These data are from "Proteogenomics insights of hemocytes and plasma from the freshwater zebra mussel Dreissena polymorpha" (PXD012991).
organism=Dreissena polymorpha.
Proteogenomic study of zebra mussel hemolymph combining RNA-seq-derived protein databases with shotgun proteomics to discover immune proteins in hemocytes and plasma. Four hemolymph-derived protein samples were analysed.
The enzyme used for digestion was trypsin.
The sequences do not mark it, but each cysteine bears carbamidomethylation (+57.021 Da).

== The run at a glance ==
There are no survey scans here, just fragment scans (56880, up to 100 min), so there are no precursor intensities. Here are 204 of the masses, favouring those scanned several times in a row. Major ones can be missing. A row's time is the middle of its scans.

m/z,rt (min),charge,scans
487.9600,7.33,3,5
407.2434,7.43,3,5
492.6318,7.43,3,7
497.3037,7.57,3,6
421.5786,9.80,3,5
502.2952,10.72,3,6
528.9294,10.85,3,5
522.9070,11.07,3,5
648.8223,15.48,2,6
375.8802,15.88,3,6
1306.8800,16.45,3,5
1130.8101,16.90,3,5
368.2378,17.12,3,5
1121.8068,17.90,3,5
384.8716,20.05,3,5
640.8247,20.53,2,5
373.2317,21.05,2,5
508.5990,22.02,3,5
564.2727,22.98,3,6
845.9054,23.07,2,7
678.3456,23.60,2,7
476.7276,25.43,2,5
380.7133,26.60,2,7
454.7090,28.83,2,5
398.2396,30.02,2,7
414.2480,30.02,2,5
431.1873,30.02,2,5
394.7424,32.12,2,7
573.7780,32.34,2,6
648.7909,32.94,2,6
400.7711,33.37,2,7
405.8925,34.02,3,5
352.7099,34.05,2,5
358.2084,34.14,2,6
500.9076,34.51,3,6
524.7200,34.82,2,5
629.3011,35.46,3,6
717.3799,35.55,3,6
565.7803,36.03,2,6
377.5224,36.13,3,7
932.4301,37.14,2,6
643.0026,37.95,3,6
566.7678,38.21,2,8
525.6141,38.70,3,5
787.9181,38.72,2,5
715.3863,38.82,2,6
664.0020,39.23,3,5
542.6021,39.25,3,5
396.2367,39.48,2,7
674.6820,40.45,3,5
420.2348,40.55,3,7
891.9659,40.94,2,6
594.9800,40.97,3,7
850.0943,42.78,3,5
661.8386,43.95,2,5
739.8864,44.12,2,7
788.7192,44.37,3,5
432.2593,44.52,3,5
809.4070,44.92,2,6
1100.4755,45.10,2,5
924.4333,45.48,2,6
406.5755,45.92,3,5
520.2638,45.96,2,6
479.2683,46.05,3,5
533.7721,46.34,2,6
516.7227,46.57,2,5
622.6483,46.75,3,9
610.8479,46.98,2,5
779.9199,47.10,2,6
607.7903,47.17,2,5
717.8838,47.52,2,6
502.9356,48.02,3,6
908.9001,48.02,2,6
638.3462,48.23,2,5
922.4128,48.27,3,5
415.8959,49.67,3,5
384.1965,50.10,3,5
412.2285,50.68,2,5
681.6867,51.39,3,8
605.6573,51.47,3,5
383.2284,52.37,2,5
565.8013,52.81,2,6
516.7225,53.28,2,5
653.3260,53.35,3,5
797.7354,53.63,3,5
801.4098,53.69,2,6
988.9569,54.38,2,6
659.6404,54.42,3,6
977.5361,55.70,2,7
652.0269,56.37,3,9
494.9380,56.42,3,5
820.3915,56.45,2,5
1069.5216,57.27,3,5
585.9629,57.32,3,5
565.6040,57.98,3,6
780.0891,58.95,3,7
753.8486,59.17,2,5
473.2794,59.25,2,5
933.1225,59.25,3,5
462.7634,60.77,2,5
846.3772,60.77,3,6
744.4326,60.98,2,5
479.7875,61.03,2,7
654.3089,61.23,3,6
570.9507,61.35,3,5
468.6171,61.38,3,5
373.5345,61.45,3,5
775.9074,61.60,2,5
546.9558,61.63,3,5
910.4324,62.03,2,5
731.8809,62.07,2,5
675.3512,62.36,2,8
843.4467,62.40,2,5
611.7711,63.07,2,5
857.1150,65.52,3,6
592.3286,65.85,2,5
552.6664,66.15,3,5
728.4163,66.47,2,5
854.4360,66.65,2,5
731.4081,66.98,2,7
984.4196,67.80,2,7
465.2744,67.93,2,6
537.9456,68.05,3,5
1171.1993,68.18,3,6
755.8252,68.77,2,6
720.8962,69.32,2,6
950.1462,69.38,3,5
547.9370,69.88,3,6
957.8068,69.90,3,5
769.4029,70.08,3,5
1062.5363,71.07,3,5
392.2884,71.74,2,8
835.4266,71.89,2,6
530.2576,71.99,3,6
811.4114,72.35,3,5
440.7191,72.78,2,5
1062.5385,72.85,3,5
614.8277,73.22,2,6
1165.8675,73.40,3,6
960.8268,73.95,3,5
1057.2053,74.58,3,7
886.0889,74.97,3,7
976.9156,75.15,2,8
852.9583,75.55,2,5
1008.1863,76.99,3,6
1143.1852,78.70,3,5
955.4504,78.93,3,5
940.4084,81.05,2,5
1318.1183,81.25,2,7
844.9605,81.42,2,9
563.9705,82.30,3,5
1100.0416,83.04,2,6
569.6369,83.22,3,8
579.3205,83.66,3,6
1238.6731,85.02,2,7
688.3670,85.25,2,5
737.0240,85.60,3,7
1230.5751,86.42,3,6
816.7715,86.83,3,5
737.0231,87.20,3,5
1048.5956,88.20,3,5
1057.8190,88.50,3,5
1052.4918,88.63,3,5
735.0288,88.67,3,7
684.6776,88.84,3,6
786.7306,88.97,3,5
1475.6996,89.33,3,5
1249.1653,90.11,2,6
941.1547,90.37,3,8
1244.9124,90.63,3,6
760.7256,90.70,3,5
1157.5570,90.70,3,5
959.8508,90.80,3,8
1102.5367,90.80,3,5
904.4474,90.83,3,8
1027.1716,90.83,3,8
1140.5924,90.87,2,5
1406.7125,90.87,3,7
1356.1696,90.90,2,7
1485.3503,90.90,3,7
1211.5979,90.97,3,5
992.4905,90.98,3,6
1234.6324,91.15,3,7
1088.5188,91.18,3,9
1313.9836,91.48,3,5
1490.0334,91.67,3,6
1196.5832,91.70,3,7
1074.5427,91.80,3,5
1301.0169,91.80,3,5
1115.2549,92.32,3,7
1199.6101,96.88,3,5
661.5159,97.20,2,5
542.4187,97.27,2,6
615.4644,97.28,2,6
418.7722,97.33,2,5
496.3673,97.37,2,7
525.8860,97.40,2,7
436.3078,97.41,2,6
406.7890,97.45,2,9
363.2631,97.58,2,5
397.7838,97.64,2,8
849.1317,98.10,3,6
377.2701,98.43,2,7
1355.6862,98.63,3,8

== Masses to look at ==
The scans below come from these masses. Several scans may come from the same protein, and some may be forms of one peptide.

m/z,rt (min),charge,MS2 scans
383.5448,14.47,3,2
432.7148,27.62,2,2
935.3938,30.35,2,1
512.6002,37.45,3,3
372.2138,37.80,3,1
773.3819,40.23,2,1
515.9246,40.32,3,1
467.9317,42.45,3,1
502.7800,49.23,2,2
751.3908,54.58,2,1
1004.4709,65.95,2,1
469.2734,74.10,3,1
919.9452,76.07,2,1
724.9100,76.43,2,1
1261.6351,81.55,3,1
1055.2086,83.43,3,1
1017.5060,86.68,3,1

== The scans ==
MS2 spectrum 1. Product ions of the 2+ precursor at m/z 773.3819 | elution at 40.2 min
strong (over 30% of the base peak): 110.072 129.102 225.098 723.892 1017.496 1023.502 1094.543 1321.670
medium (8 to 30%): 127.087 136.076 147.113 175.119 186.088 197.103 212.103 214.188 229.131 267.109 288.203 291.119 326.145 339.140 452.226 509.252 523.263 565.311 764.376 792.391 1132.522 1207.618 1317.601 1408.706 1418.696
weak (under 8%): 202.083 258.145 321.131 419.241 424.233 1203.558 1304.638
Annotation:
ion	m/z
y1	175.12
y4	565.31
y8	1023.50
y10	1207.62
y11	1321.67
y12	1408.71
b2	225.10
b3	339.14
b4	452.23
b5	523.26
b10	1094.54
y11-NH3	1304.64
b3-H2O	321.13
a2	197.10
a4	424.23
parent-H2O^2	764.38
int(SN)	202.08
imm(H)	110.07
imm(Y)	136.08
Peptide: HSNLAGCQIINYR [99%]
Source protein: Clathrin heavy chain linker core motif domain-containing protein (DPMN_010658, A0A9D4N2N6)

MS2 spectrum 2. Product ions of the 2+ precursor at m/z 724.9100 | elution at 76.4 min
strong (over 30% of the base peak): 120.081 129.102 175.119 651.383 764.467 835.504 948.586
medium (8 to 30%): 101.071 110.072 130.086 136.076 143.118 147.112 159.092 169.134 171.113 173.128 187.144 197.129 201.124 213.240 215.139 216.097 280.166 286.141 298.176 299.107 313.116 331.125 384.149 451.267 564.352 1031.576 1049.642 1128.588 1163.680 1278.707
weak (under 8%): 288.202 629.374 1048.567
Annotation:
ion	m/z
y1	175.12
y2	288.20
y3	451.27
y4	564.35
y5	651.38
y6	764.47
y7	835.50
y8	948.59
y9	1049.64
y10	1163.68
y11	1278.71
b2	171.11
b3	286.14
a2	143.12
int(LS-CO)	173.13
int(TL-CO)	187.14
int(TL-H2O)	197.13
int(LS)	201.12
int(TL)	215.14
int(NT)	216.10
int(DNT-H2O)	313.12
int(DNT)	331.13
imm(Y)	136.08
Peptide: VADNTLALSIYLR [99%]
Source protein: Clathrin heavy chain linker core motif domain-containing protein (DPMN_010658, A0A9D4N2N6)

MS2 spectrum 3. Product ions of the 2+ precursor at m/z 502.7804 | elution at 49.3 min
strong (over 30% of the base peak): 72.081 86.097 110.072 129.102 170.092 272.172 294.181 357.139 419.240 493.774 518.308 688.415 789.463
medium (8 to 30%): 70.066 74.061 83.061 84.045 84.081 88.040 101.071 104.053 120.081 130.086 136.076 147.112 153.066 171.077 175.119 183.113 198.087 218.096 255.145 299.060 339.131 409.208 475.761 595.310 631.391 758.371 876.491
Annotation:
ion	m/z
y1	175.12
y2	272.17
y3	419.24
y4	518.31
y5	631.39
y6	688.42
y7	789.46
y8	876.49
y2-NH3	255.15
b2-H2O	198.09
b4-NH3	357.14
a1	101.07
parent-H2O^2	493.77
imm(P)	70.07
imm(V)	72.08
imm(T)	74.06
imm(Q-NH3)	84.05
imm(L/I)	86.10
imm(F)	120.08
Peptide: QSTGLVFPR [99%]
Source protein: Secreted protein (DPMN_039099, A0A9D4RNV3)

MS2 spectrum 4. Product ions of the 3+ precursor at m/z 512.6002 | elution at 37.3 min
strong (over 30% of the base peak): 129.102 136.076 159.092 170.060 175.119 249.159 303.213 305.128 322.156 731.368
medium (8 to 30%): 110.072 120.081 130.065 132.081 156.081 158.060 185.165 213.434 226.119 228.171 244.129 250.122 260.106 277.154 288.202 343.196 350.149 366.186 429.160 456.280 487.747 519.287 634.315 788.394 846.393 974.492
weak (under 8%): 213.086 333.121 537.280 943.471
Annotation:
ion	m/z
y1	175.12
y2	303.21
y4	519.29
y5	634.32
y6	731.37
y6^2	366.19
y7	846.39
y8	974.49
y8^2	487.75
y9^2	537.28
b2	350.15
b6-NH3	788.39
a2	322.16
int(DP)	213.09
int(VK)	228.17
int(KD)	244.13
int(YI-CO)	249.16
int(YI)	277.15
int(VKD)	343.20
int(DPDT)	429.16
int(IVKD)	456.28
imm(Y)	136.08
imm(W)	159.09
Peptide: WYIVKDPDTDKR [99%]
Source protein: Secreted protein (DPMN_039099, A0A9D4RNV3)

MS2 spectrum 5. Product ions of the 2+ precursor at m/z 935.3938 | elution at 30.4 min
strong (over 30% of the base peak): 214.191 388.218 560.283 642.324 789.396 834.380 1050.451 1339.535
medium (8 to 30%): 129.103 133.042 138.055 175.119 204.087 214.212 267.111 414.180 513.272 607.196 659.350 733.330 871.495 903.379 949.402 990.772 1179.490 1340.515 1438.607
Annotation:
ion	m/z
y4	388.22
y7	733.33
y8	834.38
y9	949.40
y10	1050.45
y11	1179.49
y12	1339.54
y13	1438.61
y1-H2O	129.10
b4-H2O	414.18
b8-H2O	903.38
imm(C(cam))	133.04
Peptide: LGCTVCETDTGCQPGSK [99%]
Source protein: Uncharacterized protein (DPMN_106344, A0A9D4QJV4)

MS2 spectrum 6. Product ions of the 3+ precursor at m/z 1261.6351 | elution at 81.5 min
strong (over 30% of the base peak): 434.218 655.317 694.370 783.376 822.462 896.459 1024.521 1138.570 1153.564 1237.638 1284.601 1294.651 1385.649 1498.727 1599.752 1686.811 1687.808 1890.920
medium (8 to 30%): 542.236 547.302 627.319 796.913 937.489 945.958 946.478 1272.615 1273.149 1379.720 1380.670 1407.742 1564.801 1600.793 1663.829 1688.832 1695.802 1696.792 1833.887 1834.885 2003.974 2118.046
Annotation:
ion	m/z
y3	434.22
y4	547.30
y5	694.37
y6	822.46
y7	937.49
y9	1153.56
y10	1284.60
y11	1385.65
y12	1498.73
y14	1686.81
y15	1833.89
y16	1890.92
y16^2	945.96
y17	2003.97
y18	2118.05
y23^2	1272.62
y30^2	1688.83
b4	542.24
b5	655.32
b6	783.38
b7	896.46
b8	1024.52
b9	1138.57
b10	1237.64
b11	1294.65
b12	1407.74
b14^2	796.91
b15	1663.83
a5	627.32
y14 isotope	1687.81
y15 isotope	1834.89
Peptide: FQEHLQLQNVGINAANIGFSTLTMESDKFICVR isolated at M+2 [98%]
Source protein: Clathrin heavy chain linker core motif domain-containing protein (DPMN_010658, A0A9D4N2N6)

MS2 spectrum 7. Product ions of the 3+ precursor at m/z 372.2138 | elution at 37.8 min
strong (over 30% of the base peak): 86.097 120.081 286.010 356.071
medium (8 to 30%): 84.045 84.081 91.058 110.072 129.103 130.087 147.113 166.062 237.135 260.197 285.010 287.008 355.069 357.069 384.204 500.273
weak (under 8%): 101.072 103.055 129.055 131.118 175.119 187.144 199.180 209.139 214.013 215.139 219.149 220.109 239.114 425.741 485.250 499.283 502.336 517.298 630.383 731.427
Annotation:
ion	m/z
y1	147.11
y2	260.20
y4	517.30
y5	630.38
y6	731.43
b3	384.20
b4	485.25
y1-H2O	129.10
y1-NH3	130.09
y4-H2O	499.28
y4-NH3	500.27
y7-H2O^2	425.74
a2	219.15
int(TL-CO)	187.14
int(VH-CO)	209.14
int(TL)	215.14
int(VH)	237.14
int(HT)	239.11
imm(E-H2O)	84.05
imm(K-NH3)	84.08
imm(L/I)	86.10
imm(Q)	101.07
imm(H)	110.07
imm(F)	120.08
Peptide: FVHTLQELK [99%]
Source protein: Cytoplasmic dynein 1 intermediate chain 2 (DPMN_031507, A0A9D4RI41)

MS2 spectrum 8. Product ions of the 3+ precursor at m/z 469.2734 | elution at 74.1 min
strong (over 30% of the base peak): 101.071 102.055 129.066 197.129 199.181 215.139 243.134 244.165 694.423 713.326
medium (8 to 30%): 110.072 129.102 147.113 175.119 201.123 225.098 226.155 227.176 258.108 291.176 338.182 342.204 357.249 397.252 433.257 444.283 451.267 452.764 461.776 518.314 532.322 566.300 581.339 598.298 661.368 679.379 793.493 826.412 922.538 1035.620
Annotation:
ion	m/z
y1	147.11
y2	244.17
y3	357.25
y4	444.28
y5	581.34
y5^2	291.18
y6	694.42
y7	793.49
y7^2	397.25
y8	922.54
y8^2	461.78
y9	1035.62
y9^2	518.31
b2	129.07
b3	258.11
y1-H2O	129.10
y2-H2O	226.16
y8-H2O^2	452.76
a2	101.07
int(SL)	201.12
int(EI-CO)	215.14
int(HS)	225.10
int(EI)	243.13
int(LHS)	338.18
int(LHSL)	451.27
imm(E)	102.06
imm(H)	110.07
Peptide: GAEILEVLHSLPK [99%]
Source protein: 26S proteasome non-ATPase regulatory subunit 6 (DPMN_118312, A0A9D4GGJ0)
Further peaks fit a co-eluting peptide: LLDEFFR/2 at m/z 470.25, with y1 175.12, b2 227.18, b3 342.20, y4 598.30, y5 713.33, y6 826.41

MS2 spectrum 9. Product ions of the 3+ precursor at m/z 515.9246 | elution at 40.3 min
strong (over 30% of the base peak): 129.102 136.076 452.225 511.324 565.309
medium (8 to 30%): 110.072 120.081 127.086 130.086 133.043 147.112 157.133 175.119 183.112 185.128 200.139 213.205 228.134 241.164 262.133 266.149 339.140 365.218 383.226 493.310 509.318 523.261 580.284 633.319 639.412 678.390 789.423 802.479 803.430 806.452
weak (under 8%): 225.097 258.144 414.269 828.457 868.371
Same neutral mass as scan 1, in a different charge state and at about the same time. The peaks in common include that scan's b2, b3, b4, b5, y1 and y4.
Annotation:
ion	m/z
y1	175.12
y4	565.31
y5	678.39
y6	806.45
b2	225.10
b3	339.14
b4	452.23
b5	523.26
b5^2	262.13
b6	580.28
b8	868.37
y6-NH3	789.42
imm(H)	110.07
imm(C(cam))	133.04
imm(Y)	136.08
Peptide: HSNLAGCQIINYR [99%]
Source protein: Clathrin heavy chain linker core motif domain-containing protein (DPMN_010658, A0A9D4N2N6)

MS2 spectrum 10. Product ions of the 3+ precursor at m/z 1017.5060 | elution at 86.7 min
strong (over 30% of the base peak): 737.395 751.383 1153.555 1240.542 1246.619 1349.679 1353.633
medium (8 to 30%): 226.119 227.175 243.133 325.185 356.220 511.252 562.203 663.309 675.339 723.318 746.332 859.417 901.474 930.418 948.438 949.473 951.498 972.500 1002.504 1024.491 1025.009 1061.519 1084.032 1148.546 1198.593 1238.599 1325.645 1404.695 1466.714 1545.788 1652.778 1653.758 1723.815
Annotation:
ion	m/z
y5	663.31
y10	1240.54
y11	1353.63
y12	1466.71
y14	1652.78
y15	1723.82
y18^2	1024.49
b2	227.18
b3	356.22
int(PQV)	325.19
int(PQVAD)	511.25
Peptide: LLEMNLMSAPQVADAILGNQMFTHYDK [90%]
Source protein: Clathrin heavy chain linker core motif domain-containing protein (DPMN_010658, A0A9D4N2N6)

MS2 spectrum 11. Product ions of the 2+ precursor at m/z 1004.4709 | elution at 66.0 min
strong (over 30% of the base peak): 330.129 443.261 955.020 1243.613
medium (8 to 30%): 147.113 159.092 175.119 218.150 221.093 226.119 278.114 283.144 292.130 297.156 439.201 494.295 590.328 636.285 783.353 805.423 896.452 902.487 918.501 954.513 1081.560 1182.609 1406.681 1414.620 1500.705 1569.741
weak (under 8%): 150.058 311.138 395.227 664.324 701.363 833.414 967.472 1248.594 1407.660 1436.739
Annotation:
ion	m/z
y1	175.12
y7	902.49
y10	1243.61
y11	1406.68
y12	1569.74
b2	311.14
b3	439.20
a2	283.14
Peptide: FYQYYPEDMQQQIVR [90%]
Source protein: AP complex mu/sigma subunit domain-containing protein (DPMN_027210, A0A9D4RDE9)
Further peaks fit a co-eluting peptide: VDDLSM[Oxidation]M[Oxidation]TYLSQFPQAK/2 at m/z 1003.46, with y1 147.11, y2 218.15, b3 330.13, y4 443.26, y5 590.33, y7 805.42, y8 918.50

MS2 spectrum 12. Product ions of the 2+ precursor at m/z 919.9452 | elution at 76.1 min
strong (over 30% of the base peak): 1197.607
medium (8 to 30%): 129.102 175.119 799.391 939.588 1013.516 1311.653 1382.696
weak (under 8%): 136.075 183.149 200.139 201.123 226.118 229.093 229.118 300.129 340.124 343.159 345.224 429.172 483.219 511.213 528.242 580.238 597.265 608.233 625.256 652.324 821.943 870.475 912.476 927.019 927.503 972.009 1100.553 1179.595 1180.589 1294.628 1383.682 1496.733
Annotation:
ion	m/z
y1	175.12
y3	345.22
y5	652.32
y6	799.39
y7	912.48
y8	1013.52
y9	1100.55
y10	1197.61
y11	1311.65
y12	1382.70
y13	1496.73
b2	229.12
b3	343.16
b5	528.24
y10-H2O	1179.60
y10-NH3	1180.59
y11-NH3	1294.63
b5-NH3	511.21
b6-NH3	625.26
a2	201.12
int(NN)	229.09
int(NNA)	300.13
int(ENNA)	429.17
Peptide: VENNANPSTIFCFAVR [99%]
Source protein: Clathrin heavy chain linker core motif domain-containing protein (DPMN_010658, A0A9D4N2N6)

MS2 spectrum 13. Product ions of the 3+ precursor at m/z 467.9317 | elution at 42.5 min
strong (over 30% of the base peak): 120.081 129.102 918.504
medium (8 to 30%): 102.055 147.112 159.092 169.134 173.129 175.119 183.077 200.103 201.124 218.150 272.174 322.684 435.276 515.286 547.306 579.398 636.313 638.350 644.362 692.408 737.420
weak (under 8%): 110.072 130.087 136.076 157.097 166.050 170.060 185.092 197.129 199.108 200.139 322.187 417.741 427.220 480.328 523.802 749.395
Annotation:
ion	m/z
y1	147.11
y2	218.15
y5	547.31
y6	644.36
y6^2	322.68
b2	200.14
b5	515.29
y1-H2O	129.10
y1-NH3	130.09
y2-NH3	201.12
imm(E)	102.06
Peptide: AKSIDLEPSLEAK isolated at M+1 [80%]; alternatively none of these [20%]
Source protein: Golgi apparatus protein 1 (DPMN_176565, A0A9D4E750), if the peptide is right

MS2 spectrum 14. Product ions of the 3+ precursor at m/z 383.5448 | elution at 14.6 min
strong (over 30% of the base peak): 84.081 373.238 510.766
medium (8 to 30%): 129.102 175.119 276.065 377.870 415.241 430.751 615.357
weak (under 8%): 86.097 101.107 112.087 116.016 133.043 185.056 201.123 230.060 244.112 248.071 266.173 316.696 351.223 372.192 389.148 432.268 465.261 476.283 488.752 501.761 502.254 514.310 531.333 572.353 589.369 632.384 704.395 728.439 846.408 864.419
Annotation:
ion	m/z
y1	175.12
y3	432.27
y4	531.33
y4^2	266.17
y5	632.38
y5^2	316.70
y6^2	373.24
y7^2	430.75
y8^2	510.77
y3-NH3	415.24
y4-NH3	514.31
y5-NH3	615.36
y6-NH3	728.44
y8-H2O^2	501.76
y8-NH3^2	502.25
a1	101.11
parent-NH3^3	377.87
int(TV)	201.12
int(CD-CO)	248.07
int(CD)	276.07
int(CDL)	389.15
imm(K-NH3)	84.08
imm(L/I)	86.10
imm(R-NH3)	112.09
imm(C(cam))	133.04
Peptide: KCDLTVTRR [99%]
Source protein: Secreted protein (DPMN_039099, A0A9D4RNV3)

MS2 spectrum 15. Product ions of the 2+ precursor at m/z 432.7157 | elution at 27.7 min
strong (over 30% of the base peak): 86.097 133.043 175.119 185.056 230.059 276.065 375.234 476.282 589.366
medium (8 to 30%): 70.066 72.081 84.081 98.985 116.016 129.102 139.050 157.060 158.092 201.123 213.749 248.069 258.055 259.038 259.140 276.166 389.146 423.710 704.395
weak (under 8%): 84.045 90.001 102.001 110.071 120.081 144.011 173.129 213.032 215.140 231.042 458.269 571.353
Annotation:
ion	m/z
y1	175.12
y2	276.17
y3	375.23
y4	476.28
y5	589.37
y6	704.40
b2	276.07
b3	389.15
y1-NH3	158.09
y2-NH3	259.14
y4-H2O	458.27
y5-H2O	571.35
b2-H2O	258.06
a1	133.04
a2	248.07
parent-H2O^2	423.71
int(TV-CO)	173.13
int(TV)	201.12
int(LT)	215.14
imm(V)	72.08
imm(L/I)	86.10
Peptide: CDLTVTR [99%]
Source protein: Secreted protein (DPMN_039099, A0A9D4RNV3)

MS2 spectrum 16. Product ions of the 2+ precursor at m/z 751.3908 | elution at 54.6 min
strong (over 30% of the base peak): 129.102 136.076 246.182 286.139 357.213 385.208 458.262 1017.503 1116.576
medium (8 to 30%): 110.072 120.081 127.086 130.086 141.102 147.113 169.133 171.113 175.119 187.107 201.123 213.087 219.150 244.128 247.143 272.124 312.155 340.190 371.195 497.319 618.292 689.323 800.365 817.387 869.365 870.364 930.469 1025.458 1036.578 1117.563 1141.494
Annotation: -
Peptide: unidentified

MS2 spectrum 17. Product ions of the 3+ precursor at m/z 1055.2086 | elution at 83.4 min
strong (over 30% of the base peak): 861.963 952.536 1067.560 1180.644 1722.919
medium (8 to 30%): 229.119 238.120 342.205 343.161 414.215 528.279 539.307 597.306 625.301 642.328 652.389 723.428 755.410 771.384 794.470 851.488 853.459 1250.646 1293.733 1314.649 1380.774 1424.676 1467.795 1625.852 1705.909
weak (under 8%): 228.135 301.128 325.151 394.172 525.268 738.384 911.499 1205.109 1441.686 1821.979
Annotation:
ion	m/z
y4	539.31
y5	652.39
y6	723.43
y7	794.47
y8	851.49
y9	952.54
y10	1067.56
y11	1180.64
y12	1293.73
y13	1380.77
y14	1467.80
y16	1625.85
y17	1722.92
y17^2	861.96
y18	1821.98
y18^2	911.50
y23^2	1205.11
b2	229.12
b3	342.21
b4	528.28
b5	642.33
b6	755.41
b12	1441.69
y17-NH3	1705.91
y17-NH3^2	853.46
b5-NH3	625.30
b6-NH3	738.38
b12-NH3	1424.68
int(NL)	228.14
int(WN)	301.13
int(PSAS)	343.16
int(LWN)	414.22
Peptide: LDLWNLNQDTEVPSASSILDTGAALNHLR [99%]
Source protein: Cytoplasmic dynein 1 intermediate chain 2 (DPMN_031507, A0A9D4RI41)

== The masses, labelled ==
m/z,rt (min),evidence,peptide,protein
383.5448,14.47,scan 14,KCDLTVTRR,Secreted protein (A0A9D4RNV3)
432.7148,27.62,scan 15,CDLTVTR,Secreted protein (A0A9D4RNV3)
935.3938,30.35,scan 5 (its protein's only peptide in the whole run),LGCTVCETDTGCQPGSK,Uncharacterized protein (A0A9D4QJV4) (rests on one peptide)
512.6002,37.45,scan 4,WYIVKDPDTDKR,Secreted protein (A0A9D4RNV3)
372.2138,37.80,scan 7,FVHTLQELK,Cytoplasmic dynein 1 intermediate chain 2 (A0A9D4RI41)
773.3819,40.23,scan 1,HSNLAGCQIINYR,Clathrin heavy chain linker core motif domain-containing protein (A0A9D4N2N6)
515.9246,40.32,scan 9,HSNLAGCQIINYR,Clathrin heavy chain linker core motif domain-containing protein (A0A9D4N2N6)
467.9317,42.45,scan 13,AKSIDLEPSLEAK isolated at M+1 (uncertain),"Golgi apparatus protein 1 (A0A9D4E750), if the peptide is right"
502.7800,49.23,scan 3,QSTGLVFPR,Secreted protein (A0A9D4RNV3)
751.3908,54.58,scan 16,unassigned,-
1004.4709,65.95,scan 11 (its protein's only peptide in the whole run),FYQYYPEDMQQQIVR,AP complex mu/sigma subunit domain-containing protein (A0A9D4RDE9) (rests on one peptide)
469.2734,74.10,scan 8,GAEILEVLHSLPK,26S proteasome non-ATPase regulatory subunit 6 (A0A9D4GGJ0)
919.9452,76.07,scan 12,VENNANPSTIFCFAVR,Clathrin heavy chain linker core motif domain-containing protein (A0A9D4N2N6)
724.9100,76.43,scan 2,VADNTLALSIYLR,Clathrin heavy chain linker core motif domain-containing protein (A0A9D4N2N6)
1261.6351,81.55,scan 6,FQEHLQLQNVGINAANIGFSTLTMESDKFICVR isolated at M+2,Clathrin heavy chain linker core motif domain-containing protein (A0A9D4N2N6)
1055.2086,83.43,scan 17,LDLWNLNQDTEVPSASSILDTGAALNHLR,Cytoplasmic dynein 1 intermediate chain 2 (A0A9D4RI41)
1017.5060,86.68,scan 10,LLEMNLMSAPQVADAILGNQMFTHYDK,Clathrin heavy chain linker core motif domain-containing protein (A0A9D4N2N6)

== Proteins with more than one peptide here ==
- Scans 1, 2, 6, 9, 10 and 12: 5 peptides of Clathrin heavy chain linker core motif domain-containing protein (DPMN_010658, A0A9D4N2N6). These scans cover residues 9-41, 154-166, 215-230, 478-490 and 593-619 of its 727 residues.
- Scans 3, 4, 14 and 15: 4 peptides of Secreted protein (DPMN_039099, A0A9D4RNV3). These scans cover residues 35-43, 56-64 and 67-78 of its 150 residues.
- Scans 7 and 17: 2 peptides of Cytoplasmic dynein 1 intermediate chain 2 (DPMN_031507, A0A9D4RI41). These scans cover residues 396-424 and 461-469 of its 489 residues.